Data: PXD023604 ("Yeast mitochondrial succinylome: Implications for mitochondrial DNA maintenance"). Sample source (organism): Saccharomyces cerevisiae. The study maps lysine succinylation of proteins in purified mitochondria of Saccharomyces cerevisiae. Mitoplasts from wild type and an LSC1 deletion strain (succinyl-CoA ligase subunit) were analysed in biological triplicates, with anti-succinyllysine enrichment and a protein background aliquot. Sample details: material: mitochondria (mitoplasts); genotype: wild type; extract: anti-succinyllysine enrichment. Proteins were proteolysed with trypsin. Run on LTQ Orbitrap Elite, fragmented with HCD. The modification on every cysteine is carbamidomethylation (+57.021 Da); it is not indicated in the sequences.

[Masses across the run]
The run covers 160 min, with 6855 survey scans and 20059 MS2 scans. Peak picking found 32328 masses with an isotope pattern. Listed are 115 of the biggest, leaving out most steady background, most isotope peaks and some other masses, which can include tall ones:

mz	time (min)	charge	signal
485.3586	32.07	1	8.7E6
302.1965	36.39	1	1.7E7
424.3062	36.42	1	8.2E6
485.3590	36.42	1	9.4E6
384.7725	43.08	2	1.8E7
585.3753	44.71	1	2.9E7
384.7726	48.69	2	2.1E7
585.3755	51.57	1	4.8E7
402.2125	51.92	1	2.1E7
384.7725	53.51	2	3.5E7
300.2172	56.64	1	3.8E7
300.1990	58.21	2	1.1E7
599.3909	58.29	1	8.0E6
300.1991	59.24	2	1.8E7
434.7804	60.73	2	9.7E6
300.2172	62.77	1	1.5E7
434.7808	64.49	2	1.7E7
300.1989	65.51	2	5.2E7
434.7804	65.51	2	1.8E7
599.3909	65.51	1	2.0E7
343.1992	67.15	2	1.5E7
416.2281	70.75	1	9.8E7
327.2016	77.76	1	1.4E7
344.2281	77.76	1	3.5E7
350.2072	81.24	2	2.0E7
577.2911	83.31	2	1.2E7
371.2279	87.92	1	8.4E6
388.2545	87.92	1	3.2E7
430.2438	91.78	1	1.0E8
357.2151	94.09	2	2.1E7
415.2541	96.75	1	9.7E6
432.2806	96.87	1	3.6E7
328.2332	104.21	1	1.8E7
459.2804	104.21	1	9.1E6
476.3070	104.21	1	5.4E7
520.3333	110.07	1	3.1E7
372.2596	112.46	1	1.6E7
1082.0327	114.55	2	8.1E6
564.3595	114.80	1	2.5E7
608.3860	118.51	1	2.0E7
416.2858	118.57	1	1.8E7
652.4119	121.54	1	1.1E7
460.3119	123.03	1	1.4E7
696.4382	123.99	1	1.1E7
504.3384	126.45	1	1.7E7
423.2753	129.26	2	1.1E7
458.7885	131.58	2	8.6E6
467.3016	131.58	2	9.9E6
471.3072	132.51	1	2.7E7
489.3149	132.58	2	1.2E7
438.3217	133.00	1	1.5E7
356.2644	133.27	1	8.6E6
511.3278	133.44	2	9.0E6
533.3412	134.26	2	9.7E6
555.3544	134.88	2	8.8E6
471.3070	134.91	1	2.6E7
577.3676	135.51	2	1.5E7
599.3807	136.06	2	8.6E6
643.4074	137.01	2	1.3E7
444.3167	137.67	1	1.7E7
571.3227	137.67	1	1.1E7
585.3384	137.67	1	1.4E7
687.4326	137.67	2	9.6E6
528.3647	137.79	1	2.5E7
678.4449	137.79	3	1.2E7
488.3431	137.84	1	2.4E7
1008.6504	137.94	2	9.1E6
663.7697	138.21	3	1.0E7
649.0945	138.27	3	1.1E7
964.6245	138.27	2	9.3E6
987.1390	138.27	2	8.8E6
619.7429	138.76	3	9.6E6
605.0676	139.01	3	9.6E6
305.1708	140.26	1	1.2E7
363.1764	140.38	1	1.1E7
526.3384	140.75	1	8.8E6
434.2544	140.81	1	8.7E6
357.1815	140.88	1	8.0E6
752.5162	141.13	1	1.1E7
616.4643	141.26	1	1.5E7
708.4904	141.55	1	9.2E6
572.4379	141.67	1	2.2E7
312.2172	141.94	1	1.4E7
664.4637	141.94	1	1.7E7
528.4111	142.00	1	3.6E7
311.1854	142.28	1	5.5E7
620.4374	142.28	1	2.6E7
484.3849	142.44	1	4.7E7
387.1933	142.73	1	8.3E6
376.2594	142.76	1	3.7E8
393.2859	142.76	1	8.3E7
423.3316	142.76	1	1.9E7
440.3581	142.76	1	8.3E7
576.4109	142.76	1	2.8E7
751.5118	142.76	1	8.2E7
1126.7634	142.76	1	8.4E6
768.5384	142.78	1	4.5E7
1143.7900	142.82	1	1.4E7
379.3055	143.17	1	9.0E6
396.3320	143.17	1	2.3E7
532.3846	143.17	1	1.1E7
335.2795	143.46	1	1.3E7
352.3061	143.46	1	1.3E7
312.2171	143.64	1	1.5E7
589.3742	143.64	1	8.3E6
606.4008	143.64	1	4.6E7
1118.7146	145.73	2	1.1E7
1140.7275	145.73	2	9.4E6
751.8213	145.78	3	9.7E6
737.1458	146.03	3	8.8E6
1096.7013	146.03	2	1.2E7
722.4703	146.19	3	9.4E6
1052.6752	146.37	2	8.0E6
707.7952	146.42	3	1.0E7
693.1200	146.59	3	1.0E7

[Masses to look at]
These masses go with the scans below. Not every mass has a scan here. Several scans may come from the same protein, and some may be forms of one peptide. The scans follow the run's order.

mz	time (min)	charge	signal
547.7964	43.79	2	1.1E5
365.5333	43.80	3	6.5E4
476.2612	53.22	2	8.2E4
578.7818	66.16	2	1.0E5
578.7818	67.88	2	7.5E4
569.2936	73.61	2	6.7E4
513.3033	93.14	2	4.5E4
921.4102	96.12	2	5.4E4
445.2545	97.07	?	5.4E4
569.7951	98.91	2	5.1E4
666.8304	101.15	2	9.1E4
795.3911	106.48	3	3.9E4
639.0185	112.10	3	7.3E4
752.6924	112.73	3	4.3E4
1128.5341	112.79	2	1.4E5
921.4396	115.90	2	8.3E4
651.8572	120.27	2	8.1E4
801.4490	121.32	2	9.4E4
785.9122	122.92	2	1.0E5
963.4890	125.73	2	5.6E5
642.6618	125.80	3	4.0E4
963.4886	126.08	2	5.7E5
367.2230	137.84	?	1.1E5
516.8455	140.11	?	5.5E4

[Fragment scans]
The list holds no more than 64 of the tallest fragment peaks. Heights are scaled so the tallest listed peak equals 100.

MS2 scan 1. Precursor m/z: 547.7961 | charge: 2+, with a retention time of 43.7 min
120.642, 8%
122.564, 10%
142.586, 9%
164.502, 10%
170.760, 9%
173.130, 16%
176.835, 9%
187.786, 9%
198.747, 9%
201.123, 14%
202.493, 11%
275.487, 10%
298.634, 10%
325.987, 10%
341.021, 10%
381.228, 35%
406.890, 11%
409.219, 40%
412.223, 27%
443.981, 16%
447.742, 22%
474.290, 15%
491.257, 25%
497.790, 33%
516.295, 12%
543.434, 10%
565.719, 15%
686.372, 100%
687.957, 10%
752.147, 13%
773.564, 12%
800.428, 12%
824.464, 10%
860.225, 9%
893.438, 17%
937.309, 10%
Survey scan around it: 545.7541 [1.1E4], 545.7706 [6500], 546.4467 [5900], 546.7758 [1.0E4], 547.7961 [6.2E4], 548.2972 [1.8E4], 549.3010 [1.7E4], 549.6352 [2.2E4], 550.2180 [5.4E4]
Assignment: LSAHPDVKK[Succinyl] (75%); LSAHPDVK[Succinyl]K (25%)
Identified fragments (best match):
120.642, 8% unassigned
122.564, 10% unassigned
142.586, 9% unassigned
164.502, 10% unassigned
170.760, 9% unassigned
173.130, 16% a2
176.835, 9% unassigned
187.786, 9% unassigned
198.747, 9% unassigned
201.123, 14% b2
202.493, 11% unassigned
275.487, 10% unassigned
298.634, 10% unassigned
325.987, 10% unassigned
341.021, 10% unassigned
381.228, 35% a4
406.890, 11% unassigned
409.219, 40% b4
412.223, 27% y6++
443.981, 16% unassigned
447.742, 22% y7++
474.290, 15% y3
491.257, 25% y8++
497.790, 33% unassigned
516.295, 12% unassigned
543.434, 10% unassigned
565.719, 15% unassigned
686.372, 100% y5
687.957, 10% unassigned
752.147, 13% unassigned
773.564, 12% unassigned
800.428, 12% unassigned
824.464, 10% unassigned
860.225, 9% unassigned
893.438, 17% unassigned
937.309, 10% unassigned

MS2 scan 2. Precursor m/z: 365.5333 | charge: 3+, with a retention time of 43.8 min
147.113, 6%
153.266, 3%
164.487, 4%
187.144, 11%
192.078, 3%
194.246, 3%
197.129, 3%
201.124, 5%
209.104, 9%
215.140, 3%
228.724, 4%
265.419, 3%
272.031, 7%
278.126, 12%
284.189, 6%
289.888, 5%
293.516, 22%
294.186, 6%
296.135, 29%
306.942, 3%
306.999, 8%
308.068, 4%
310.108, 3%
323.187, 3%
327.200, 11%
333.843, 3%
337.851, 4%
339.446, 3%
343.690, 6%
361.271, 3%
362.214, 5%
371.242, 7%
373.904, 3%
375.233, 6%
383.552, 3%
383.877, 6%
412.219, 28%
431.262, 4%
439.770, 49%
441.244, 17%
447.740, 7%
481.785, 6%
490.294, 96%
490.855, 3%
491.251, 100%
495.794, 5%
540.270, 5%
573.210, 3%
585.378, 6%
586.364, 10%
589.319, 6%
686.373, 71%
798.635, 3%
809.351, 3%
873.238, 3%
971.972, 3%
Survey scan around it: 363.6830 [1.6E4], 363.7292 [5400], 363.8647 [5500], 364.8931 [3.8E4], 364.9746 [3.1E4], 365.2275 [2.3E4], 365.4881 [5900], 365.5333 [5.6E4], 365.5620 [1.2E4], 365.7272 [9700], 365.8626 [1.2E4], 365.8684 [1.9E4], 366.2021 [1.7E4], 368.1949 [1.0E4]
Assignment: LSAHPDVK[Succinyl]K (90%); LSAHPDVKK[Succinyl] (5%)
Identified fragments (best match):
147.113, 6% y1
153.266, 3% unassigned
164.487, 4% unassigned
187.144, 11% unassigned
192.078, 3% unassigned
194.246, 3% unassigned
197.129, 3% unassigned
201.124, 5% b2
209.104, 9% unassigned
215.140, 3% unassigned
228.724, 4% unassigned
265.419, 3% unassigned
272.031, 7% unassigned
278.126, 12% int SAH-H2O
284.189, 6% unassigned
289.888, 5% unassigned
293.516, 22% unassigned
294.186, 6% unassigned
296.135, 29% int SAH
306.942, 3% unassigned
306.999, 8% unassigned
308.068, 4% unassigned
310.108, 3% unassigned
323.187, 3% unassigned
327.200, 11% unassigned
333.843, 3% unassigned
337.851, 4% unassigned
339.446, 3% unassigned
343.690, 6% y5++
361.271, 3% unassigned
362.214, 5% unassigned
371.242, 7% unassigned
373.904, 3% unassigned
375.233, 6% unassigned
383.552, 3% unassigned
383.877, 6% unassigned
412.219, 28% y6++
431.262, 4% unassigned
439.770, 49% unassigned
441.244, 17% unassigned
447.740, 7% y7++
481.785, 6% unassigned
490.294, 96% unassigned
490.855, 3% unassigned
491.251, 100% y8++
495.794, 5% unassigned
540.270, 5% int PDVK[Succinyl]
573.210, 3% unassigned
585.378, 6% unassigned
586.364, 10% unassigned
589.319, 6% y4
686.373, 71% y5
798.635, 3% unassigned
809.351, 3% unassigned
873.238, 3% unassigned
971.972, 3% unassigned

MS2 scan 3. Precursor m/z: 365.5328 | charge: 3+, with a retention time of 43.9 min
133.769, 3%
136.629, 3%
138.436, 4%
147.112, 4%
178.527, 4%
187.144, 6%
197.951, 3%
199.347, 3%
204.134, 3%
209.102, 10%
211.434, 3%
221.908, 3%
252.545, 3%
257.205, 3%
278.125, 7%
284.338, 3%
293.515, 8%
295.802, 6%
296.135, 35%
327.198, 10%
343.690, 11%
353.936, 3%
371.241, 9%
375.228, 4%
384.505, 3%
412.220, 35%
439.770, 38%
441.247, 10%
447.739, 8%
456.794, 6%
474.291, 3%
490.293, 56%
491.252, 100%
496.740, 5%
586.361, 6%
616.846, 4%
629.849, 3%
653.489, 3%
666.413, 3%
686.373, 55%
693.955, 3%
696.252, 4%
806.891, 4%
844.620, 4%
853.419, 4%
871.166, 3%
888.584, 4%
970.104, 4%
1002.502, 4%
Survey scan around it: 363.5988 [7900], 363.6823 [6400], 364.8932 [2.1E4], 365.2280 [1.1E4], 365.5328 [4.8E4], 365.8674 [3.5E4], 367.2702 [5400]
The same precursor as scan 2 and at about the same time. The peaks in common include that scan's y1, y5, y5++, y6++, y7++ and y8++.
Assignment: LSAHPDVK[Succinyl]K (80%); LSAHPDVKK[Succinyl] (15%)
Identified fragments (best match):
133.769, 3% unassigned
136.629, 3% unassigned
138.436, 4% unassigned
147.112, 4% y1
178.527, 4% unassigned
187.144, 6% unassigned
197.951, 3% unassigned
199.347, 3% unassigned
204.134, 3% unassigned
209.102, 10% int AH
211.434, 3% unassigned
221.908, 3% unassigned
252.545, 3% unassigned
257.205, 3% unassigned
278.125, 7% int SAH-H2O
284.338, 3% unassigned
293.515, 8% unassigned
295.802, 6% unassigned
296.135, 35% int SAH
327.198, 10% unassigned
343.690, 11% y5++
353.936, 3% unassigned
371.241, 9% unassigned
375.228, 4% y2
384.505, 3% unassigned
412.220, 35% y6++
439.770, 38% unassigned
441.247, 10% unassigned
447.739, 8% y7++
456.794, 6% unassigned
474.291, 3% y3
490.293, 56% unassigned
491.252, 100% y8++
496.740, 5% unassigned
586.361, 6% unassigned
616.846, 4% unassigned
629.849, 3% unassigned
653.489, 3% unassigned
666.413, 3% unassigned
686.373, 55% y5
693.955, 3% unassigned
696.252, 4% unassigned
806.891, 4% unassigned
844.620, 4% unassigned
853.419, 4% unassigned
871.166, 3% unassigned
888.584, 4% unassigned
970.104, 4% unassigned
1002.502, 4% unassigned

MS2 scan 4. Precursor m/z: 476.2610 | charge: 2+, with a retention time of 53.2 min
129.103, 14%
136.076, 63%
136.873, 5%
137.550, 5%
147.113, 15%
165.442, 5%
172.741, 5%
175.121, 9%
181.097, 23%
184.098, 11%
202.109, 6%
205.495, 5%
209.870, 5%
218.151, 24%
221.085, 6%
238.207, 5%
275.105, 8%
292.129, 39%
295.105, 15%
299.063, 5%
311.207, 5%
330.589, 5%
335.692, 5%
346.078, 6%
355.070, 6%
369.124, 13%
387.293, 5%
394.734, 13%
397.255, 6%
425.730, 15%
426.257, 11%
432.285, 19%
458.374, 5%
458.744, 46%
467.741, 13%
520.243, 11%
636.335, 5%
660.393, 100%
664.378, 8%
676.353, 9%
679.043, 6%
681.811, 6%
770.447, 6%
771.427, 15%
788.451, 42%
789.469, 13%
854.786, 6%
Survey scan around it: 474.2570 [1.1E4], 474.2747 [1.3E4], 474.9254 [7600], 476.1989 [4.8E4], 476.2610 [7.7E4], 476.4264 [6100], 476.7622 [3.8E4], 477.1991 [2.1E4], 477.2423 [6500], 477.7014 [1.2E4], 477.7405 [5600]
Assignment: YQK[Succinyl]TIAK (85%)
Identified fragments:
129.103, 14% y1-H2O
136.076, 63% imm. Y
136.873, 5% unassigned
137.550, 5% unassigned
147.113, 15% y1
165.442, 5% unassigned
172.741, 5% unassigned
175.121, 9% unassigned
181.097, 23% unassigned
184.098, 11% unassigned
202.109, 6% unassigned
205.495, 5% unassigned
209.870, 5% unassigned
218.151, 24% y2
221.085, 6% unassigned
238.207, 5% unassigned
275.105, 8% b2-NH3
292.129, 39% b2
295.105, 15% unassigned
299.063, 5% unassigned
311.207, 5% unassigned
330.589, 5% unassigned
335.692, 5% unassigned
346.078, 6% unassigned
355.070, 6% unassigned
369.124, 13% unassigned
387.293, 5% unassigned
394.734, 13% y6++
397.255, 6% unassigned
425.730, 15% unassigned
426.257, 11% unassigned
432.285, 19% y4
458.374, 5% unassigned
458.744, 46% unassigned
467.741, 13% precursor-NH3++
520.243, 11% b3
636.335, 5% unassigned
660.393, 100% y5
664.378, 8% unassigned
676.353, 9% unassigned
679.043, 6% unassigned
681.811, 6% unassigned
770.447, 6% y6-H2O
771.427, 15% y6-NH3
788.451, 42% y6
789.469, 13% unassigned
854.786, 6% unassigned

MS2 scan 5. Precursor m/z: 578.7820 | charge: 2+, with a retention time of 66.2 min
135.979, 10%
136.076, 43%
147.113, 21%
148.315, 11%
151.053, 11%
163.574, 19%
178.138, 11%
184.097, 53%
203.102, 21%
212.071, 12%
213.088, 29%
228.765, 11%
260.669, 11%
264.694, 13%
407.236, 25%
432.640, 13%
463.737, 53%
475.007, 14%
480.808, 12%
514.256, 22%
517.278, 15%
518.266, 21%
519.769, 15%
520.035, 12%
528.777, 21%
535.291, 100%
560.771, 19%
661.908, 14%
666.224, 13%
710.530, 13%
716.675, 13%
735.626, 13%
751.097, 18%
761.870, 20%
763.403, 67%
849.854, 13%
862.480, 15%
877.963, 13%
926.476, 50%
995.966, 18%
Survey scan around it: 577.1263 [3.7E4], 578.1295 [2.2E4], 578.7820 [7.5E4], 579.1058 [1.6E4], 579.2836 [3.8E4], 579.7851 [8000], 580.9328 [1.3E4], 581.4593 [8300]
Assignment: ETYK[Succinyl]QM[Oxidation]LK (90%)
Identified fragments:
135.979, 10% unassigned
136.076, 43% imm. Y
147.113, 21% y1
148.315, 11% unassigned
151.053, 11% unassigned
163.574, 19% unassigned
178.138, 11% unassigned
184.097, 53% unassigned
203.102, 21% a2
212.071, 12% unassigned
213.088, 29% b2-H2O
228.765, 11% unassigned
260.669, 11% unassigned
264.694, 13% unassigned
407.236, 25% y3
432.640, 13% unassigned
463.737, 53% y6++
475.007, 14% unassigned
480.808, 12% unassigned
514.256, 22% y7++
517.278, 15% y4-H2O
518.266, 21% y4-NH3
519.769, 15% unassigned
520.035, 12% unassigned
528.777, 21% unassigned
535.291, 100% y4
560.771, 19% unassigned
661.908, 14% unassigned
666.224, 13% unassigned
710.530, 13% unassigned
716.675, 13% unassigned
735.626, 13% unassigned
751.097, 18% unassigned
761.870, 20% unassigned
763.403, 67% y5
849.854, 13% unassigned
862.480, 15% unassigned
877.963, 13% unassigned
926.476, 50% unassigned
995.966, 18% unassigned

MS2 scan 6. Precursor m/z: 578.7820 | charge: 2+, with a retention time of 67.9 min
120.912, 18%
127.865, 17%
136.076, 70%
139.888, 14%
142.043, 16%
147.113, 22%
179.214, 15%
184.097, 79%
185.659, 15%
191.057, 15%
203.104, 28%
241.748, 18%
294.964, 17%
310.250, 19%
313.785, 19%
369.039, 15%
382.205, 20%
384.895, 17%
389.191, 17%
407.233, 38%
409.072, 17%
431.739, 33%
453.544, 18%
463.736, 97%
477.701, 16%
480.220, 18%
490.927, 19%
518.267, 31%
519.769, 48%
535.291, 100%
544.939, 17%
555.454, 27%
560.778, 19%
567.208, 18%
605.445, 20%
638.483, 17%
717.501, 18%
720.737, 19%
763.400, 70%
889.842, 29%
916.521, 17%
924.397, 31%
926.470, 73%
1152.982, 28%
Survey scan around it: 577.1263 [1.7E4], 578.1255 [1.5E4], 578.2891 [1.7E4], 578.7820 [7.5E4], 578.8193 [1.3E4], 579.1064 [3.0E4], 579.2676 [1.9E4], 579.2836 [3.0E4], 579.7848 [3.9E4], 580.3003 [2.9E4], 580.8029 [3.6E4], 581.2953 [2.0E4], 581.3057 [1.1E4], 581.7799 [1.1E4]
The same precursor as scan 5, but 2 min later. Shared peaks include scan 5's y1, y3, y4, y5 and y6++.
Assignment: ETYK[Succinyl]QM[Oxidation]LK (90%)
Identified fragments:
120.912, 18% unassigned
127.865, 17% unassigned
136.076, 70% imm. Y
139.888, 14% unassigned
142.043, 16% unassigned
147.113, 22% y1
179.214, 15% unassigned
184.097, 79% unassigned
185.659, 15% unassigned
191.057, 15% unassigned
203.104, 28% a2
241.748, 18% unassigned
294.964, 17% unassigned
310.250, 19% unassigned
313.785, 19% unassigned
369.039, 15% unassigned
382.205, 20% y5++
384.895, 17% unassigned
389.191, 17% unassigned
407.233, 38% y3
409.072, 17% unassigned
431.739, 33% y6-CH4SO++
453.544, 18% unassigned
463.736, 97% y6++
477.701, 16% unassigned
480.220, 18% unassigned
490.927, 19% unassigned
518.267, 31% y4-NH3
519.769, 48% unassigned
535.291, 100% y4
544.939, 17% unassigned
555.454, 27% unassigned
560.778, 19% unassigned
567.208, 18% unassigned
605.445, 20% unassigned
638.483, 17% unassigned
717.501, 18% unassigned
720.737, 19% unassigned
763.400, 70% y5
889.842, 29% unassigned
916.521, 17% unassigned
924.397, 31% unassigned
926.470, 73% y6
1152.982, 28% unassigned

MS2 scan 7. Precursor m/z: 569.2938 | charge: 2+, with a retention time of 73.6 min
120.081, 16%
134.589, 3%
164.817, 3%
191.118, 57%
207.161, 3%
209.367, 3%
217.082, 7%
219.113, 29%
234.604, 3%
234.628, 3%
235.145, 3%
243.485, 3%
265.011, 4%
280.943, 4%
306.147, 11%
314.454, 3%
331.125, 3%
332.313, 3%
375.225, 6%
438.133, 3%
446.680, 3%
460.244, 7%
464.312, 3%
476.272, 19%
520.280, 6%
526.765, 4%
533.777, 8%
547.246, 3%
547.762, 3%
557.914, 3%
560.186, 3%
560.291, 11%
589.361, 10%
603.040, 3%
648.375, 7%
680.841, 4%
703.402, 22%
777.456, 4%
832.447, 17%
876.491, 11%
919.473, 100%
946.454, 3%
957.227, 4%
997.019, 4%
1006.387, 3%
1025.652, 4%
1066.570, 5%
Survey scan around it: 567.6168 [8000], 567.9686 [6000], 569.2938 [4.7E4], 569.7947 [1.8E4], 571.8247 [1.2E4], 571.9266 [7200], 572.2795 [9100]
Assignment: AFSENITKK[Succinyl] (60%); AFSENITK[Succinyl]K (35%)
Identified fragments (best match):
120.081, 16% imm. F
134.589, 3% unassigned
164.817, 3% unassigned
191.118, 57% a2
207.161, 3% unassigned
209.367, 3% unassigned
217.082, 7% int SE
219.113, 29% b2
234.604, 3% unassigned
234.628, 3% unassigned
235.145, 3% unassigned
243.485, 3% unassigned
265.011, 4% unassigned
280.943, 4% unassigned
306.147, 11% b3
314.454, 3% unassigned
331.125, 3% int SEN
332.313, 3% unassigned
375.225, 6% y2
438.133, 3% unassigned
446.680, 3% unassigned
460.244, 7% y7++
464.312, 3% unassigned
476.272, 19% y3
520.280, 6% unassigned
526.765, 4% unassigned
533.777, 8% y8++
547.246, 3% unassigned
547.762, 3% unassigned
557.914, 3% unassigned
560.186, 3% unassigned
560.291, 11% precursor-H2O++
589.361, 10% y4
603.040, 3% unassigned
648.375, 7% unassigned
680.841, 4% unassigned
703.402, 22% y5
777.456, 4% unassigned
832.447, 17% y6
876.491, 11% unassigned
919.473, 100% y7
946.454, 3% unassigned
957.227, 4% unassigned
997.019, 4% unassigned
1006.387, 3% unassigned
1025.652, 4% unassigned
1066.570, 5% unassigned

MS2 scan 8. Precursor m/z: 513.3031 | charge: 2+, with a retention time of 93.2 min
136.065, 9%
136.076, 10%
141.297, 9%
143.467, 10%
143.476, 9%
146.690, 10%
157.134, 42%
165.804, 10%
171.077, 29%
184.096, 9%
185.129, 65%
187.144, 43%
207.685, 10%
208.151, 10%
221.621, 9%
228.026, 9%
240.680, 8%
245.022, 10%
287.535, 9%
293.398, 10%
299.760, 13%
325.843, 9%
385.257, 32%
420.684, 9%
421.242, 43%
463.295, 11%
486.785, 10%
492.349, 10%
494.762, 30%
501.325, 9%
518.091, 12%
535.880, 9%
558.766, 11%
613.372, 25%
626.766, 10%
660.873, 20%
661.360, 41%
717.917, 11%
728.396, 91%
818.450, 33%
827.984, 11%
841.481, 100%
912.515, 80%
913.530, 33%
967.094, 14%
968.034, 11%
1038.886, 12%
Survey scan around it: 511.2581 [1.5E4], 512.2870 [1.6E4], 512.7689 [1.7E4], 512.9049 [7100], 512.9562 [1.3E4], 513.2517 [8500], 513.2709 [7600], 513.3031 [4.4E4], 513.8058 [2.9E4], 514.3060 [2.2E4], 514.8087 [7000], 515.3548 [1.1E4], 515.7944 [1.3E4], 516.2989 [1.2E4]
Assignment: IAIDK[Succinyl]PIR (99%)
Identified fragments:
136.065, 9% unassigned
136.076, 10% unassigned
141.297, 9% unassigned
143.467, 10% unassigned
143.476, 9% unassigned
146.690, 10% unassigned
157.134, 42% a2
165.804, 10% unassigned
171.077, 29% unassigned
184.096, 9% unassigned
185.129, 65% b2
187.144, 43% unassigned
207.685, 10% unassigned
208.151, 10% unassigned
221.621, 9% unassigned
228.026, 9% unassigned
240.680, 8% unassigned
245.022, 10% unassigned
287.535, 9% unassigned
293.398, 10% unassigned
299.760, 13% unassigned
325.843, 9% unassigned
385.257, 32% y3
420.684, 9% unassigned
421.242, 43% y6++
463.295, 11% unassigned
486.785, 10% unassigned
492.349, 10% unassigned
494.762, 30% unassigned
501.325, 9% unassigned
518.091, 12% unassigned
535.880, 9% unassigned
558.766, 11% unassigned
613.372, 25% y4
626.766, 10% unassigned
660.873, 20% unassigned
661.360, 41% unassigned
717.917, 11% unassigned
728.396, 91% y5
818.450, 33% unassigned
827.984, 11% unassigned
841.481, 100% y6
912.515, 80% y7
913.530, 33% unassigned
967.094, 14% unassigned
968.034, 11% unassigned
1038.886, 12% unassigned

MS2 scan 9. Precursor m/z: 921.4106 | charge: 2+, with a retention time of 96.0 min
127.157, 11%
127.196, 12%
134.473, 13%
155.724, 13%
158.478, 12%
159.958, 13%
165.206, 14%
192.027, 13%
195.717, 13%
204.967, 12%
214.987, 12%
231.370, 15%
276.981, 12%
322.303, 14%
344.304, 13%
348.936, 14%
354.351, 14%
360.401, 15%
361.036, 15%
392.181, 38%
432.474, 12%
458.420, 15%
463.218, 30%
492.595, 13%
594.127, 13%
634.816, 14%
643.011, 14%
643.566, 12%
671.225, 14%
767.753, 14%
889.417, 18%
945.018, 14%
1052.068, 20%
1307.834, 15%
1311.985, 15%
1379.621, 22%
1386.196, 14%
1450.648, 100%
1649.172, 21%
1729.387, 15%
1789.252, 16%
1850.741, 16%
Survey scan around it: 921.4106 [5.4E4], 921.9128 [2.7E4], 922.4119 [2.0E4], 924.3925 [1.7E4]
Assignment: no peptide assigned

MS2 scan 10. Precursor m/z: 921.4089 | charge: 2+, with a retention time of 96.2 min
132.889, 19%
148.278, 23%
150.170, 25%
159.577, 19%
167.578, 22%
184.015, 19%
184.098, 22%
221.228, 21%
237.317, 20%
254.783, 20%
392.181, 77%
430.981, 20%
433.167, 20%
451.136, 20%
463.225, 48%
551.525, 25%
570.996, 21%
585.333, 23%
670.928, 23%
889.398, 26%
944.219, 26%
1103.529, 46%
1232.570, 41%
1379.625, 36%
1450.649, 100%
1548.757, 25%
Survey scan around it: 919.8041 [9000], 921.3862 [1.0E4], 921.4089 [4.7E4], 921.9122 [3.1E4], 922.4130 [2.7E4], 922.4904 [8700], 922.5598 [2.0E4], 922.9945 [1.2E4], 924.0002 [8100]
Assignment: YK[Succinyl]AM[Oxidation]EDDVDEAVAAAK (40%)
Identified fragments:
132.889, 19% unassigned
148.278, 23% unassigned
150.170, 25% unassigned
159.577, 19% unassigned
167.578, 22% unassigned
184.015, 19% unassigned
184.098, 22% unassigned
221.228, 21% unassigned
237.317, 20% unassigned
254.783, 20% unassigned
392.181, 77% b2
430.981, 20% unassigned
433.167, 20% unassigned
451.136, 20% unassigned
463.225, 48% b3
551.525, 25% unassigned
570.996, 21% unassigned
585.333, 23% unassigned
670.928, 23% unassigned
889.398, 26% unassigned
944.219, 26% unassigned
1103.529, 46% y11
1232.570, 41% y12
1379.625, 36% y13
1450.649, 100% y14
1548.757, 25% unassigned

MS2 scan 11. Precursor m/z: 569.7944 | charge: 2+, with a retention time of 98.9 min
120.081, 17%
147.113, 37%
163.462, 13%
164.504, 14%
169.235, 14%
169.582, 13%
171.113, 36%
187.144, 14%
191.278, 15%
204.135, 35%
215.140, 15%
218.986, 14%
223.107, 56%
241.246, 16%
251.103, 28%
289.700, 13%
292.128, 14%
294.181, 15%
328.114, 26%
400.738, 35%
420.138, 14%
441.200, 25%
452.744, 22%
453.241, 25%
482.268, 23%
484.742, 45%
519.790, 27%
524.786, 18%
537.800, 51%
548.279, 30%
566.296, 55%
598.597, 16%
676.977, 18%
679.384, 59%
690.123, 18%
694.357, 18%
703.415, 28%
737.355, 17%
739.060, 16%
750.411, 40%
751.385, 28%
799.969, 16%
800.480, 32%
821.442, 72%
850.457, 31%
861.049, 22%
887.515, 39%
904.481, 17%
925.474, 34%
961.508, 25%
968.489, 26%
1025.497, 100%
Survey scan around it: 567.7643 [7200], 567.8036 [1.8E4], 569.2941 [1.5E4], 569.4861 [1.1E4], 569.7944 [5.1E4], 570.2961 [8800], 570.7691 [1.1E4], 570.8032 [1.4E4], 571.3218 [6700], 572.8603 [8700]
Assignment: LGM[Oxidation]ADK[Succinyl]LFK (85%)
Identified fragments:
120.081, 17% imm. F
147.113, 37% y1
163.462, 13% unassigned
164.504, 14% unassigned
169.235, 14% unassigned
169.582, 13% unassigned
171.113, 36% b2
187.144, 14% unassigned
191.278, 15% unassigned
204.135, 35% unassigned
215.140, 15% unassigned
218.986, 14% unassigned
223.107, 56% unassigned
241.246, 16% unassigned
251.103, 28% unassigned
289.700, 13% unassigned
292.128, 14% unassigned
294.181, 15% y2
328.114, 26% unassigned
400.738, 35% unassigned
420.138, 14% unassigned
441.200, 25% unassigned
452.744, 22% y7-CH4SO++
453.241, 25% y7-CH4SO++ iso1
482.268, 23% unassigned
484.742, 45% y7++
519.790, 27% unassigned
524.786, 18% unassigned
537.800, 51% unassigned
548.279, 30% unassigned
566.296, 55% unassigned
598.597, 16% unassigned
676.977, 18% unassigned
679.384, 59% unassigned
690.123, 18% unassigned
694.357, 18% unassigned
703.415, 28% unassigned
737.355, 17% unassigned
739.060, 16% unassigned
750.411, 40% y5
751.385, 28% unassigned
799.969, 16% unassigned
800.480, 32% unassigned
821.442, 72% y6
850.457, 31% unassigned
861.049, 22% unassigned
887.515, 39% unassigned
904.481, 17% y7-CH4SO
925.474, 34% unassigned
961.508, 25% unassigned
968.489, 26% unassigned
1025.497, 100% y8

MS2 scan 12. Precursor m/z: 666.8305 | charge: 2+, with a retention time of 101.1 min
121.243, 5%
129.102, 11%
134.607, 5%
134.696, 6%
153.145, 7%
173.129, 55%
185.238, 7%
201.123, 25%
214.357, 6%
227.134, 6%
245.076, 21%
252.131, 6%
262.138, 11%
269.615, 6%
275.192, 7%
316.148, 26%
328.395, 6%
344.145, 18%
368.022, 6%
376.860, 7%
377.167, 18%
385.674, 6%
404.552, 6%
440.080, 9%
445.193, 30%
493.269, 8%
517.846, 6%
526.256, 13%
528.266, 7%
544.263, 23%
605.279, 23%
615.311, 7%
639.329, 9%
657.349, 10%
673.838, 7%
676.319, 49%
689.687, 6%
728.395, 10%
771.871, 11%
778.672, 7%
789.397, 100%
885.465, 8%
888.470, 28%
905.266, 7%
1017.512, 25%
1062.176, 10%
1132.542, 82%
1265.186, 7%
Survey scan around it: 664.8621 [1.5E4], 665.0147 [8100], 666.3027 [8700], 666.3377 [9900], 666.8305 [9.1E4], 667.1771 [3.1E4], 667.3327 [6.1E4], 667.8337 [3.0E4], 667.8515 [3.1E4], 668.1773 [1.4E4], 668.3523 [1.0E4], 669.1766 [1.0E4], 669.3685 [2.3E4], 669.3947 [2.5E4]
Assignment: unidentified

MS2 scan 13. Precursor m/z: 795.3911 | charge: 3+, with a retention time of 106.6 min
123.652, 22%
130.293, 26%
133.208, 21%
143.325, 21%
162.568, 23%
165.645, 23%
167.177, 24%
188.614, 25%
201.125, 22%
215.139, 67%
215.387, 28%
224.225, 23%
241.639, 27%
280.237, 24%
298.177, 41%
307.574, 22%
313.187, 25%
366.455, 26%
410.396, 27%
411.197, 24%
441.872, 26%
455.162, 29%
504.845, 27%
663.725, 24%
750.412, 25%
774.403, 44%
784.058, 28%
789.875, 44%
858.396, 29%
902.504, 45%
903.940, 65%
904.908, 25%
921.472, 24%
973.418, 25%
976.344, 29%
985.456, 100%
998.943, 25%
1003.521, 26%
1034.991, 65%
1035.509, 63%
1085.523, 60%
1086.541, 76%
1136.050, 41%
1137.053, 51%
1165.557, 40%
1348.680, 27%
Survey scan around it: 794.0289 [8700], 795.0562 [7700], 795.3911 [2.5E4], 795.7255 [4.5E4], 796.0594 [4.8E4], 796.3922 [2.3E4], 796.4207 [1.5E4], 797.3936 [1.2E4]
Assignment: ITTVYK[Succinyl]AM[Oxidation]EDDVDEAVAAAKK (90%)
Identified fragments:
123.652, 22% unassigned
130.293, 26% unassigned
133.208, 21% unassigned
143.325, 21% unassigned
162.568, 23% unassigned
165.645, 23% unassigned
167.177, 24% unassigned
188.614, 25% unassigned
201.125, 22% unassigned
215.139, 67% b2
215.387, 28% unassigned
224.225, 23% unassigned
241.639, 27% unassigned
280.237, 24% unassigned
298.177, 41% b3-H2O
307.574, 22% unassigned
313.187, 25% int AVAA
366.455, 26% unassigned
410.396, 27% unassigned
411.197, 24% unassigned
441.872, 26% unassigned
455.162, 29% unassigned
504.845, 27% unassigned
663.725, 24% unassigned
750.412, 25% unassigned
774.403, 44% unassigned
784.058, 28% unassigned
789.875, 44% y15++
858.396, 29% unassigned
902.504, 45% y9
903.940, 65% y16++
904.908, 25% unassigned
921.472, 24% unassigned
973.418, 25% unassigned
976.344, 29% unassigned
985.456, 100% y17++
998.943, 25% unassigned
1003.521, 26% unassigned
1034.991, 65% y18++
1035.509, 63% unassigned
1085.523, 60% y19++
1086.541, 76% unassigned
1136.050, 41% y20++
1137.053, 51% unassigned
1165.557, 40% unassigned
1348.680, 27% unassigned

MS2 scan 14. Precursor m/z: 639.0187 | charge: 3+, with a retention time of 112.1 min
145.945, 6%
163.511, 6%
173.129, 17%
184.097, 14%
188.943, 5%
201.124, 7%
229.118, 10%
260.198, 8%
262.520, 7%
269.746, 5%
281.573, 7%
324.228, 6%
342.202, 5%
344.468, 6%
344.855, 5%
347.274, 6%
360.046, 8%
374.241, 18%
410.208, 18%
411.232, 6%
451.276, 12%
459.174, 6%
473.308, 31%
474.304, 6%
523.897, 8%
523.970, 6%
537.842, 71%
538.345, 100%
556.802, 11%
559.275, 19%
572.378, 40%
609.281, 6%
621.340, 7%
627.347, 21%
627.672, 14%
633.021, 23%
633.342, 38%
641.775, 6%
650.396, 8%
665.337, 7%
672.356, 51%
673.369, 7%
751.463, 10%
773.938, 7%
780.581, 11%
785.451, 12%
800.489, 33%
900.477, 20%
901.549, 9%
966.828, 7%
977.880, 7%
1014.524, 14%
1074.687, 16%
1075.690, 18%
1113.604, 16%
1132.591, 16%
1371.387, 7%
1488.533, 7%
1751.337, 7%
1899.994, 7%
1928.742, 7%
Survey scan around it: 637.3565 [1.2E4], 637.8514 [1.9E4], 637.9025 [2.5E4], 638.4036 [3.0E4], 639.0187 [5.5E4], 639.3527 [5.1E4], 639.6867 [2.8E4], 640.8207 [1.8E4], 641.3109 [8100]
Assignment: KDSIDIIDNTK[Succinyl]VVNIK (99%)
Identified fragments:
145.945, 6% unassigned
163.511, 6% unassigned
173.129, 17% unassigned
184.097, 14% unassigned
188.943, 5% unassigned
201.124, 7% unassigned
229.118, 10% unassigned
260.198, 8% y2
262.520, 7% unassigned
269.746, 5% unassigned
281.573, 7% unassigned
324.228, 6% unassigned
342.202, 5% int IDI
344.468, 6% unassigned
344.855, 5% unassigned
347.274, 6% unassigned
360.046, 8% unassigned
374.241, 18% y3
410.208, 18% unassigned
411.232, 6% unassigned
451.276, 12% y7++
459.174, 6% unassigned
473.308, 31% y4
474.304, 6% unassigned
523.897, 8% unassigned
523.970, 6% unassigned
537.842, 71% unassigned
538.345, 100% unassigned
556.802, 11% y9-H2O++
559.275, 19% b5
572.378, 40% y5
609.281, 6% unassigned
621.340, 7% unassigned
627.347, 21% unassigned
627.672, 14% unassigned
633.021, 23% precursor-H2O+++
633.342, 38% precursor-NH3+++
641.775, 6% unassigned
650.396, 8% unassigned
665.337, 7% unassigned
672.356, 51% b6
673.369, 7% unassigned
751.463, 10% unassigned
773.938, 7% unassigned
780.581, 11% unassigned
785.451, 12% b7
800.489, 33% y6
900.477, 20% b8
901.549, 9% y7
966.828, 7% unassigned
977.880, 7% unassigned
1014.524, 14% b9
1074.687, 16% unassigned
1075.690, 18% unassigned
1113.604, 16% y9-NH3
1132.591, 16% unassigned
1371.387, 7% unassigned
1488.533, 7% unassigned
1751.337, 7% unassigned
1899.994, 7% unassigned
1928.742, 7% unassigned

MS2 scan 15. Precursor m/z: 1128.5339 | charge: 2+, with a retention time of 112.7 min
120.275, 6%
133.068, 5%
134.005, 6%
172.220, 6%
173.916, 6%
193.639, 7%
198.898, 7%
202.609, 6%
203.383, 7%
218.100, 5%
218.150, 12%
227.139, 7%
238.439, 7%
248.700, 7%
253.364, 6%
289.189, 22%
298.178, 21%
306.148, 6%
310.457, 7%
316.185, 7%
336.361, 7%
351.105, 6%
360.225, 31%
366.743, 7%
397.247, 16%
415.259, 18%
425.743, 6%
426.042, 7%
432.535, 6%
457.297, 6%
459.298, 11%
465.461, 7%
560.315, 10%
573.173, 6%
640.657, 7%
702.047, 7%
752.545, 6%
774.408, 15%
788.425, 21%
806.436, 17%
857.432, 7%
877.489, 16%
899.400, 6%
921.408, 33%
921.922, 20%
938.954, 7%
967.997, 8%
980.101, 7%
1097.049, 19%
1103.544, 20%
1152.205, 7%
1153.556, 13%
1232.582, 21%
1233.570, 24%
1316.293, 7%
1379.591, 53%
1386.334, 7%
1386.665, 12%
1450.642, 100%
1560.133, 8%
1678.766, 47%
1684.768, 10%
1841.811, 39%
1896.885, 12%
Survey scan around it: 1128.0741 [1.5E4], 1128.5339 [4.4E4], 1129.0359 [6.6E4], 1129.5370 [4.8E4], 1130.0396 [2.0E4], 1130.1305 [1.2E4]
Assignment: ITTVYK[Succinyl]AM[Oxidation]EDDVDEAVAAAK (99%)
Identified fragments:
120.275, 6% unassigned
133.068, 5% unassigned
134.005, 6% unassigned
172.220, 6% unassigned
173.916, 6% unassigned
193.639, 7% unassigned
198.898, 7% unassigned
202.609, 6% unassigned
203.383, 7% unassigned
218.100, 5% unassigned
218.150, 12% y2
227.139, 7% unassigned
238.439, 7% unassigned
248.700, 7% unassigned
253.364, 6% unassigned
289.189, 22% y3
298.178, 21% b3-H2O
306.148, 6% unassigned
310.457, 7% unassigned
316.185, 7% b3
336.361, 7% unassigned
351.105, 6% unassigned
360.225, 31% y4
366.743, 7% unassigned
397.247, 16% b4-H2O
415.259, 18% b4
425.743, 6% unassigned
426.042, 7% unassigned
432.535, 6% unassigned
457.297, 6% unassigned
459.298, 11% y5
465.461, 7% unassigned
560.315, 10% b5-H2O
573.173, 6% unassigned
640.657, 7% unassigned
702.047, 7% unassigned
752.545, 6% unassigned
774.408, 15% y8
788.425, 21% b6-H2O
806.436, 17% b6
857.432, 7% unassigned
877.489, 16% b7
899.400, 6% b15++
921.408, 33% y16++
921.922, 20% unassigned
938.954, 7% unassigned
967.997, 8% unassigned
980.101, 7% unassigned
1097.049, 19% unassigned
1103.544, 20% y11
1152.205, 7% unassigned
1153.556, 13% b9
1232.582, 21% y12
1233.570, 24% unassigned
1316.293, 7% unassigned
1379.591, 53% y13
1386.334, 7% unassigned
1386.665, 12% unassigned
1450.642, 100% y14
1560.133, 8% unassigned
1678.766, 47% y15
1684.768, 10% unassigned
1841.811, 39% y16
1896.885, 12% b16

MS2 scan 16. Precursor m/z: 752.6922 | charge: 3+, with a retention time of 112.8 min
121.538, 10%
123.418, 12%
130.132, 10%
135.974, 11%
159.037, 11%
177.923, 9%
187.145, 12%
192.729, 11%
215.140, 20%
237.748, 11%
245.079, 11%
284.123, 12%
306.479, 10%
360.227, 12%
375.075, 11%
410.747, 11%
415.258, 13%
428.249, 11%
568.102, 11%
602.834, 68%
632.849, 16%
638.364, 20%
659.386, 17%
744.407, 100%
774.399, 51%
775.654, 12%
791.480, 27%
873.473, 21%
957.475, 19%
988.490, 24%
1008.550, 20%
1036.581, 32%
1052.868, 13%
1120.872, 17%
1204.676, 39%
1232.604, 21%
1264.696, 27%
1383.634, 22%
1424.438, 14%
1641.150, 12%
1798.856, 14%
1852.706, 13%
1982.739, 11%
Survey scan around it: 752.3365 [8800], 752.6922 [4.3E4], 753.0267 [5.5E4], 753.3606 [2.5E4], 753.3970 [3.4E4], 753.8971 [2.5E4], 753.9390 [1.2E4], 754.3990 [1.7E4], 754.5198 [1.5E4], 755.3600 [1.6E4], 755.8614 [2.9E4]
Same neutral mass as scan 15, at another charge and at about the same time. Recurring here: that scan's b4, y4 and y8.
Assignment: ITTVYK[Succinyl]AM[Oxidation]EDDVDEAVAAAK (90%)
Identified fragments:
121.538, 10% unassigned
123.418, 12% unassigned
130.132, 10% unassigned
135.974, 11% unassigned
159.037, 11% unassigned
177.923, 9% unassigned
187.145, 12% a2
192.729, 11% unassigned
215.140, 20% b2
237.748, 11% unassigned
245.079, 11% unassigned
284.123, 12% unassigned
306.479, 10% unassigned
360.227, 12% y4
375.075, 11% unassigned
410.747, 11% unassigned
415.258, 13% b4
428.249, 11% unassigned
568.102, 11% unassigned
602.834, 68% unassigned
632.849, 16% unassigned
638.364, 20% unassigned
659.386, 17% unassigned
744.407, 100% unassigned
774.399, 51% y8
775.654, 12% unassigned
791.480, 27% unassigned
873.473, 21% y9
957.475, 19% unassigned
988.490, 24% y10
1008.550, 20% unassigned
1036.581, 32% unassigned
1052.868, 13% unassigned
1120.872, 17% unassigned
1204.676, 39% unassigned
1232.604, 21% unassigned
1264.696, 27% unassigned
1383.634, 22% unassigned
1424.438, 14% unassigned
1641.150, 12% unassigned
1798.856, 14% unassigned
1852.706, 13% unassigned
1982.739, 11% unassigned

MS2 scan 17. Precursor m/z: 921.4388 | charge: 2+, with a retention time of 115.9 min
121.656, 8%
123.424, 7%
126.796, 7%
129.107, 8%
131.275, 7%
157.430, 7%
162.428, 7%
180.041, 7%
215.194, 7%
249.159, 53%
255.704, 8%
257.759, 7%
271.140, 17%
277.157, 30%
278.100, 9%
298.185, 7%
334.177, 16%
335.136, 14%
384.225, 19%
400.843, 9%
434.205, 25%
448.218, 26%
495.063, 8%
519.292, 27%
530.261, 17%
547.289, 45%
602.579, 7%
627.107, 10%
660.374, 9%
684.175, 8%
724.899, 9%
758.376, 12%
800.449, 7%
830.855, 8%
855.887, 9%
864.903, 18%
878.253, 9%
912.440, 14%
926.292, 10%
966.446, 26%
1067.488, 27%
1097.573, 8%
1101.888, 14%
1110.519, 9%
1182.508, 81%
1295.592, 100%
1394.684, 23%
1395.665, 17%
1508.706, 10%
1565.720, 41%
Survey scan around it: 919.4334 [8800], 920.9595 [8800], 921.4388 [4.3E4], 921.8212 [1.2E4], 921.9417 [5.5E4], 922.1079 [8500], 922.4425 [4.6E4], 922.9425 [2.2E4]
Assignment: IYGNVIDTGK[Succinyl]NHFTY (90%)
Identified fragments:
121.656, 8% unassigned
123.424, 7% unassigned
126.796, 7% unassigned
129.107, 8% unassigned
131.275, 7% unassigned
157.430, 7% unassigned
162.428, 7% unassigned
180.041, 7% unassigned
215.194, 7% unassigned
249.159, 53% a2
255.704, 8% unassigned
257.759, 7% unassigned
271.140, 17% int GNV
277.157, 30% b2
278.100, 9% unassigned
298.185, 7% unassigned
334.177, 16% b3
335.136, 14% int YGN
384.225, 19% int GNVI
400.843, 9% unassigned
434.205, 25% int YGNV
448.218, 26% b4
495.063, 8% unassigned
519.292, 27% a5
530.261, 17% b5-NH3
547.289, 45% b5
602.579, 7% unassigned
627.107, 10% unassigned
660.374, 9% b6
684.175, 8% unassigned
724.899, 9% unassigned
758.376, 12% b7-NH3
800.449, 7% unassigned
830.855, 8% unassigned
855.887, 9% y14-H2O++
864.903, 18% y14++
878.253, 9% unassigned
912.440, 14% precursor-H2O++
926.292, 10% unassigned
966.446, 26% y7
1067.488, 27% y8
1097.573, 8% unassigned
1101.888, 14% unassigned
1110.519, 9% unassigned
1182.508, 81% y9
1295.592, 100% y10
1394.684, 23% y11
1395.665, 17% b12-NH3
1508.706, 10% y12
1565.720, 41% y13

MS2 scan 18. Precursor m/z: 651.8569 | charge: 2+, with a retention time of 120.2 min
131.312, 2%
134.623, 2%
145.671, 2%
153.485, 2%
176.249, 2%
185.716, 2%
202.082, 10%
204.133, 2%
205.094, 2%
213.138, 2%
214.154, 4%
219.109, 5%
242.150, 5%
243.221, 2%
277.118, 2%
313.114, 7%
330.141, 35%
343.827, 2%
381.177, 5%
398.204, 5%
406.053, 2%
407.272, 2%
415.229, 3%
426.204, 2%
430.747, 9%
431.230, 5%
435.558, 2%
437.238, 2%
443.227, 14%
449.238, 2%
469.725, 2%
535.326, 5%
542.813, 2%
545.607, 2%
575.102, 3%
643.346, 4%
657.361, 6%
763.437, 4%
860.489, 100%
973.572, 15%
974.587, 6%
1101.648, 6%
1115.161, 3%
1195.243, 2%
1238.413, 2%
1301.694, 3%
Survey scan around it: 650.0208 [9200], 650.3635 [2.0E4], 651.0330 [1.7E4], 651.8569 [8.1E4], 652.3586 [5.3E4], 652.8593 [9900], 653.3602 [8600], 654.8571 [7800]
Assignment: SNQLPLDFALGK (99%)
Identified fragments:
131.312, 2% unassigned
134.623, 2% unassigned
145.671, 2% unassigned
153.485, 2% unassigned
176.249, 2% unassigned
185.716, 2% unassigned
202.082, 10% b2
204.133, 2% y2
205.094, 2% unassigned
213.138, 2% unassigned
214.154, 4% int QL-CO
219.109, 5% unassigned
242.150, 5% int QL
243.221, 2% unassigned
277.118, 2% unassigned
313.114, 7% b3-NH3
330.141, 35% b3
343.827, 2% unassigned
381.177, 5% unassigned
398.204, 5% unassigned
406.053, 2% unassigned
407.272, 2% unassigned
415.229, 3% a4
426.204, 2% b4-NH3
430.747, 9% y8++
431.230, 5% unassigned
435.558, 2% unassigned
437.238, 2% unassigned
443.227, 14% b4
449.238, 2% unassigned
469.725, 2% unassigned
535.326, 5% y5
542.813, 2% y10-NH3++
545.607, 2% unassigned
575.102, 3% unassigned
643.346, 4% precursor-NH3++
657.361, 6% int PLDFAL
763.437, 4% y7
860.489, 100% y8
973.572, 15% y9
974.587, 6% unassigned
1101.648, 6% unassigned
1115.161, 3% unassigned
1195.243, 2% unassigned
1238.413, 2% unassigned
1301.694, 3% unassigned

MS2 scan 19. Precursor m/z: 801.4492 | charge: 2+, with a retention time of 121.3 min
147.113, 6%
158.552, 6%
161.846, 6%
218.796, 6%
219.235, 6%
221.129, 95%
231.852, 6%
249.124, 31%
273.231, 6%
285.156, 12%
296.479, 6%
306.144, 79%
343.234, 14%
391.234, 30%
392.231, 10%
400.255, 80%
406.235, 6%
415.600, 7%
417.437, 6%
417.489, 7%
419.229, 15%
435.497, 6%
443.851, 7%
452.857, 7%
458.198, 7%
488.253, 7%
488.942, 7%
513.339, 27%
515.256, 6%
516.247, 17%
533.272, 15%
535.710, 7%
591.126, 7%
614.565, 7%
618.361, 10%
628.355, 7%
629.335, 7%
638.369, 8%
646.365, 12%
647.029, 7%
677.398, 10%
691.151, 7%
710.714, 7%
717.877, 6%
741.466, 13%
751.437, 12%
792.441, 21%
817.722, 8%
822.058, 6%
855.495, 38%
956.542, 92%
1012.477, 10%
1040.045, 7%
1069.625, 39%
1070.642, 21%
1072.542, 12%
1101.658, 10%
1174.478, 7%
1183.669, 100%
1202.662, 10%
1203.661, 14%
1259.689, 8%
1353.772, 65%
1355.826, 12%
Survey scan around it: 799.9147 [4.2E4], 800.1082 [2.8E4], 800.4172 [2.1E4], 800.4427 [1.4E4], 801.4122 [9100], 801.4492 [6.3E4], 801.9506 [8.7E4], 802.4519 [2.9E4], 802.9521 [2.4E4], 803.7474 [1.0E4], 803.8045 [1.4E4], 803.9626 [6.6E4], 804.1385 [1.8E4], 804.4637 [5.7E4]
Assignment: TFGLNLTNK[Succinyl]IGPVK (99%)
Identified fragments:
147.113, 6% y1
158.552, 6% unassigned
161.846, 6% unassigned
218.796, 6% unassigned
219.235, 6% unassigned
221.129, 95% a2
231.852, 6% unassigned
249.124, 31% b2
273.231, 6% unassigned
285.156, 12% int GLN
296.479, 6% unassigned
306.144, 79% b3
343.234, 14% y3
391.234, 30% a4
392.231, 10% unassigned
400.255, 80% y4
406.235, 6% unassigned
415.600, 7% unassigned
417.437, 6% unassigned
417.489, 7% unassigned
419.229, 15% b4
435.497, 6% unassigned
443.851, 7% unassigned
452.857, 7% unassigned
458.198, 7% unassigned
488.253, 7% unassigned
488.942, 7% unassigned
513.339, 27% y5
515.256, 6% b5-H2O
516.247, 17% b5-NH3
533.272, 15% b5
535.710, 7% unassigned
591.126, 7% unassigned
614.565, 7% unassigned
618.361, 10% unassigned
628.355, 7% unassigned
629.335, 7% b6-NH3
638.369, 8% unassigned
646.365, 12% unassigned
647.029, 7% unassigned
677.398, 10% unassigned
691.151, 7% unassigned
710.714, 7% unassigned
717.877, 6% unassigned
741.466, 13% unassigned
751.437, 12% unassigned
792.441, 21% precursor-H2O++
817.722, 8% unassigned
822.058, 6% unassigned
855.495, 38% y7
956.542, 92% y8
1012.477, 10% unassigned
1040.045, 7% unassigned
1069.625, 39% y9
1070.642, 21% unassigned
1072.542, 12% unassigned
1101.658, 10% unassigned
1174.478, 7% unassigned
1183.669, 100% y10
1202.662, 10% unassigned
1203.661, 14% unassigned
1259.689, 8% unassigned
1353.772, 65% y12
1355.826, 12% unassigned

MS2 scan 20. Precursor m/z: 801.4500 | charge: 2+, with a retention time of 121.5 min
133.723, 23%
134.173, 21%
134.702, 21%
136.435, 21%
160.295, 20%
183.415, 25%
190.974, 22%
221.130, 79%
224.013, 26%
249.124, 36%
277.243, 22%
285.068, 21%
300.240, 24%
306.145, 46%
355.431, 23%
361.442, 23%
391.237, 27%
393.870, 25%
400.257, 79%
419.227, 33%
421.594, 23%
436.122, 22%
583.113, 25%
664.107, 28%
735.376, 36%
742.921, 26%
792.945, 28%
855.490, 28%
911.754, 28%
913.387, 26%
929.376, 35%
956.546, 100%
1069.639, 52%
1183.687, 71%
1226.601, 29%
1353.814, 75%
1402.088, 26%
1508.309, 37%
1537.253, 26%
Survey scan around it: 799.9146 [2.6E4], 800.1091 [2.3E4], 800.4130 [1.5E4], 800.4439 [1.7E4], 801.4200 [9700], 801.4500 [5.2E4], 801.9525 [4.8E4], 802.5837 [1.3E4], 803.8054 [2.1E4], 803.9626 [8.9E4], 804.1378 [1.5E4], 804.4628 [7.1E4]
Same precursor as scan 19 and at about the same time. Shared peaks include scan 19's b2, b3, b4, y4, y7, y8, y9 and y10.
Assignment: TFGLNLTNK[Succinyl]IGPVK (98%)
Identified fragments:
133.723, 23% unassigned
134.173, 21% unassigned
134.702, 21% unassigned
136.435, 21% unassigned
160.295, 20% unassigned
183.415, 25% unassigned
190.974, 22% unassigned
221.130, 79% a2
224.013, 26% unassigned
249.124, 36% b2
277.243, 22% unassigned
285.068, 21% unassigned
300.240, 24% unassigned
306.145, 46% b3
355.431, 23% unassigned
361.442, 23% unassigned
391.237, 27% a4
393.870, 25% unassigned
400.257, 79% y4
419.227, 33% b4
421.594, 23% unassigned
436.122, 22% unassigned
583.113, 25% unassigned
664.107, 28% unassigned
735.376, 36% unassigned
742.921, 26% unassigned
792.945, 28% precursor-NH3++
855.490, 28% y7
911.754, 28% unassigned
913.387, 26% unassigned
929.376, 35% unassigned
956.546, 100% y8
1069.639, 52% y9
1183.687, 71% y10
1226.601, 29% unassigned
1353.814, 75% unassigned
1402.088, 26% unassigned
1508.309, 37% unassigned
1537.253, 26% unassigned

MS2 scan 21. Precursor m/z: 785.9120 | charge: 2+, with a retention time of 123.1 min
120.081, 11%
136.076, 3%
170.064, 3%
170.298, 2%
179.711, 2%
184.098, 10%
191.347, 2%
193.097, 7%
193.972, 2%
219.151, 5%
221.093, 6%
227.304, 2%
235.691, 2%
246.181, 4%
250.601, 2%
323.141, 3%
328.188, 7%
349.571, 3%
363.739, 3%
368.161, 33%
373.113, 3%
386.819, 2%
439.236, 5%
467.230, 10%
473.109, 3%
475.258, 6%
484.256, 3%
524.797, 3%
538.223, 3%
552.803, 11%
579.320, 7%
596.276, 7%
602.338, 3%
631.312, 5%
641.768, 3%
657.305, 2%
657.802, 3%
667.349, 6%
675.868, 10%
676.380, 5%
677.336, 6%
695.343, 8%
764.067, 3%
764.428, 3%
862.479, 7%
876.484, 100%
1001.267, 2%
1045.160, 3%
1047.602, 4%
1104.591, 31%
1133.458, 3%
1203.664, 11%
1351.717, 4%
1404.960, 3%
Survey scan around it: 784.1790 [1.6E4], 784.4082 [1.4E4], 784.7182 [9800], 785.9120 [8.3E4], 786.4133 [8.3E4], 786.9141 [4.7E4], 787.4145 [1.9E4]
Assignment: GYFVK[Succinyl]PTVFADVK (99%)
Identified fragments:
120.081, 11% imm. F
136.076, 3% imm. Y
170.064, 3% unassigned
170.298, 2% unassigned
179.711, 2% unassigned
184.098, 10% unassigned
191.347, 2% unassigned
193.097, 7% a2
193.972, 2% unassigned
219.151, 5% unassigned
221.093, 6% b2
227.304, 2% unassigned
235.691, 2% unassigned
246.181, 4% y2
250.601, 2% unassigned
323.141, 3% unassigned
328.188, 7% int VK[Succinyl]
349.571, 3% unassigned
363.739, 3% unassigned
368.161, 33% b3
373.113, 3% unassigned
386.819, 2% unassigned
439.236, 5% a4
467.230, 10% b4
473.109, 3% unassigned
475.258, 6% int FVK[Succinyl]
484.256, 3% unassigned
524.797, 3% unassigned
538.223, 3% unassigned
552.803, 11% y9++
579.320, 7% y5
596.276, 7% unassigned
602.338, 3% y10++
631.312, 5% int PTVFAD
641.768, 3% unassigned
657.305, 2% unassigned
657.802, 3% unassigned
667.349, 6% y11-NH3++
675.868, 10% y11++
676.380, 5% unassigned
677.336, 6% b5-H2O
695.343, 8% b5
764.067, 3% unassigned
764.428, 3% unassigned
862.479, 7% unassigned
876.484, 100% y8
1001.267, 2% unassigned
1045.160, 3% unassigned
1047.602, 4% unassigned
1104.591, 31% y9
1133.458, 3% unassigned
1203.664, 11% y10
1351.717, 4% unassigned
1404.960, 3% unassigned

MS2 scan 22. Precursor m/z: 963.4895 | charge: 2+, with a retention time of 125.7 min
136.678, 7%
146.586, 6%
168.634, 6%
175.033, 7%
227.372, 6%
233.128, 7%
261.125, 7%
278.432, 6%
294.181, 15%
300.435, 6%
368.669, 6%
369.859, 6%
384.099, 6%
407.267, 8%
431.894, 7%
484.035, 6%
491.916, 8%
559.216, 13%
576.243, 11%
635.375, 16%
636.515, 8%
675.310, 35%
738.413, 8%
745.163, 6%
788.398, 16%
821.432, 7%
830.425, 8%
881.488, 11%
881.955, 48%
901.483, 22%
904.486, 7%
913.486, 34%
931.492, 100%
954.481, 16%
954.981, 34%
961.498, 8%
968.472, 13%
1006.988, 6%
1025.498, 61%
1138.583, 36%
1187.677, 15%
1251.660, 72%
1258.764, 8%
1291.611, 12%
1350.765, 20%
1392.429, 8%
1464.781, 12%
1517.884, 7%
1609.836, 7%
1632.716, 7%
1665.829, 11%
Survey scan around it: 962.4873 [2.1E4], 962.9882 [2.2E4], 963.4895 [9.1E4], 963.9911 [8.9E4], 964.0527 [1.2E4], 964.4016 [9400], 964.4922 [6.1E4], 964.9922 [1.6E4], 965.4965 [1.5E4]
Compared with scan 11, this peptide measures about 787.39 Da heavier. Recurring here: that scan's y2, y6 and y8.
Assignment: YPSNNVLLGM[Oxidation]ADK[Succinyl]LFK (99%)
Identified fragments:
136.678, 7% unassigned
146.586, 6% unassigned
168.634, 6% unassigned
175.033, 7% unassigned
227.372, 6% unassigned
233.128, 7% a2
261.125, 7% b2
278.432, 6% unassigned
294.181, 15% y2
300.435, 6% unassigned
368.669, 6% unassigned
369.859, 6% unassigned
384.099, 6% unassigned
407.267, 8% y3
431.894, 7% unassigned
484.035, 6% unassigned
491.916, 8% unassigned
559.216, 13% b5-NH3
576.243, 11% b5
635.375, 16% y4
636.515, 8% unassigned
675.310, 35% b6
738.413, 8% unassigned
745.163, 6% unassigned
788.398, 16% b7
821.432, 7% y6
830.425, 8% unassigned
881.488, 11% unassigned
881.955, 48% y15++
901.483, 22% b8
904.486, 7% unassigned
913.486, 34% unassigned
931.492, 100% precursor-CH4SO++
954.481, 16% precursor-H2O++
954.981, 34% precursor-NH3++
961.498, 8% y8-CH4SO
968.472, 13% y7
1006.988, 6% unassigned
1025.498, 61% y8
1138.583, 36% y9
1187.677, 15% unassigned
1251.660, 72% y10
1258.764, 8% unassigned
1291.611, 12% b12
1350.765, 20% unassigned
1392.429, 8% unassigned
1464.781, 12% y12
1517.884, 7% unassigned
1609.836, 7% unassigned
1632.716, 7% unassigned
1665.829, 11% y14

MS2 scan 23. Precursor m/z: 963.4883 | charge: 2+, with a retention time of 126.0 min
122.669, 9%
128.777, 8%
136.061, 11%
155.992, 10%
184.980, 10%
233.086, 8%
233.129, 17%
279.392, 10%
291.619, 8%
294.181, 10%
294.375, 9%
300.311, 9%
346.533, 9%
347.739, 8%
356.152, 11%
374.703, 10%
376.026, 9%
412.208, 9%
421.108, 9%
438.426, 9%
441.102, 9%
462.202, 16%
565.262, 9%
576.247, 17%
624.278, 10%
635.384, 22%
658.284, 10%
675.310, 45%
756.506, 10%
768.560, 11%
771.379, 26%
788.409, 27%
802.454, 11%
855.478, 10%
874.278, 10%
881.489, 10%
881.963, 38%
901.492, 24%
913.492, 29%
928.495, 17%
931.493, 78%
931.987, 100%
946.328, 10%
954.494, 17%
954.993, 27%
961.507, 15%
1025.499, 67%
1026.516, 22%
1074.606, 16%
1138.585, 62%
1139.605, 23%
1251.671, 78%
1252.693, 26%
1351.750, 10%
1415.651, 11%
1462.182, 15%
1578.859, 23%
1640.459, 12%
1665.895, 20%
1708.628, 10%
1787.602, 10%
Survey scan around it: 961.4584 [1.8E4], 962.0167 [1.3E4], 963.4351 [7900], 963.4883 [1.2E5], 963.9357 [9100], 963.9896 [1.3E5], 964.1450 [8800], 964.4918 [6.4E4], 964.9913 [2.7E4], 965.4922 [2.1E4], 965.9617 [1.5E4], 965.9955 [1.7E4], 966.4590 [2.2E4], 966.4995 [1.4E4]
Same precursor as scan 22 and at about the same time. Shared peaks include that scan's b7, b8, y2, y4, y8, y9, y10 and y15++.
Assignment: YPSNNVLLGM[Oxidation]ADK[Succinyl]LFK (95%)
Identified fragments:
122.669, 9% unassigned
128.777, 8% unassigned
136.061, 11% unassigned
155.992, 10% unassigned
184.980, 10% unassigned
233.086, 8% unassigned
233.129, 17% a2
279.392, 10% unassigned
291.619, 8% unassigned
294.181, 10% y2
294.375, 9% unassigned
300.311, 9% unassigned
346.533, 9% unassigned
347.739, 8% unassigned
356.152, 11% unassigned
374.703, 10% unassigned
376.026, 9% unassigned
412.208, 9% unassigned
421.108, 9% unassigned
438.426, 9% unassigned
441.102, 9% unassigned
462.202, 16% b4
565.262, 9% unassigned
576.247, 17% b5
624.278, 10% unassigned
635.384, 22% y4
658.284, 10% b6-NH3
675.310, 45% b6
756.506, 10% unassigned
768.560, 11% unassigned
771.379, 26% b7-NH3
788.409, 27% b7
802.454, 11% unassigned
855.478, 10% unassigned
874.278, 10% unassigned
881.489, 10% unassigned
881.963, 38% y15++
901.492, 24% b8
913.492, 29% unassigned
928.495, 17% unassigned
931.493, 78% precursor-CH4SO++
931.987, 100% precursor-CH4SO++ iso1
946.328, 10% unassigned
954.494, 17% precursor-H2O++
954.993, 27% precursor-NH3++
961.507, 15% y8-CH4SO
1025.499, 67% y8
1026.516, 22% unassigned
1074.606, 16% unassigned
1138.585, 62% y9
1139.605, 23% unassigned
1251.671, 78% y10
1252.693, 26% unassigned
1351.750, 10% unassigned
1415.651, 11% unassigned
1462.182, 15% unassigned
1578.859, 23% y13
1640.459, 12% unassigned
1665.895, 20% y14
1708.628, 10% unassigned
1787.602, 10% unassigned

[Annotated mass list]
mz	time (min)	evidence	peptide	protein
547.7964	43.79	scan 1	LSAHPDVKK[Succinyl] (site uncertain)	ALD5
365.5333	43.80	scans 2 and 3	LSAHPDVK[Succinyl]K (site uncertain)	ALD5
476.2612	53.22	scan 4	YQK[Succinyl]TIAK	HEM15
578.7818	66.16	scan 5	ETYK[Succinyl]QM[Oxidation]LK	HEM15
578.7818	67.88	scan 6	ETYK[Succinyl]QM[Oxidation]LK	HEM15
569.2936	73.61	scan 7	AFSENITKK[Succinyl] (site uncertain)	HEM15
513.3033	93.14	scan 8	IAIDK[Succinyl]PIR	ALD5
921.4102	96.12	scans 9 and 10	YK[Succinyl]AM[Oxidation]EDDVDEAVAAAK (only a guess)	ALD5, if the peptide is right
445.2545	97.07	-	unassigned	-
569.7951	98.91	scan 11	LGM[Oxidation]ADK[Succinyl]LFK	COQ6
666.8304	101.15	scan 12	unassigned	-
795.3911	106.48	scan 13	ITTVYK[Succinyl]AM[Oxidation]EDDVDEAVAAAKK	ALD5
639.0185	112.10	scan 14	KDSIDIIDNTK[Succinyl]VVNIK	COQ6
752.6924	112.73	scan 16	ITTVYK[Succinyl]AM[Oxidation]EDDVDEAVAAAK	ALD5
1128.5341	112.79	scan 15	ITTVYK[Succinyl]AM[Oxidation]EDDVDEAVAAAK	ALD5
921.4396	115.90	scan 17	IYGNVIDTGK[Succinyl]NHFTY	ALD5
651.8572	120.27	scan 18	SNQLPLDFALGK	HEM15
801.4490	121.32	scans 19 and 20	TFGLNLTNK[Succinyl]IGPVK	COQ6
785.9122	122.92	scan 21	GYFVK[Succinyl]PTVFADVK	ALD5
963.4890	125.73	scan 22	YPSNNVLLGM[Oxidation]ADK[Succinyl]LFK	COQ6
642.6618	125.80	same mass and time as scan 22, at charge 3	YPSNNVLLGM[Oxidation]ADK[Succinyl]LFK	COQ6
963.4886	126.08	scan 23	YPSNNVLLGM[Oxidation]ADK[Succinyl]LFK	COQ6
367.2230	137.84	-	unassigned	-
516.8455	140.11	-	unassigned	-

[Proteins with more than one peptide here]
- Scans 1, 2, 3, 8, 13, 15, 16, 17 and 21: 6 peptides of Aldehyde dehydrogenase 5, mitochondrial (ALD5, P40047). These scans cover residues 72-92, 160-174, 253-261, 398-410 and 513-520 of its 520 residues. Scan 10 may belong here too.
- Scans 4, 5, 6, 7 and 18: 4 peptides of Ferrochelatase, mitochondrial (HEM15, P16622). These scans cover residues 75-81, 144-151, 208-216 and 364-375 of its 393 residues.
- Scans 11, 14, 19, 20, 22 and 23: 4 peptides of Ubiquinone biosynthesis monooxygenase COQ6, mitochondrial (COQ6, P53318). These scans cover residues 156-171, 425-440 and 454-467 of its 479 residues.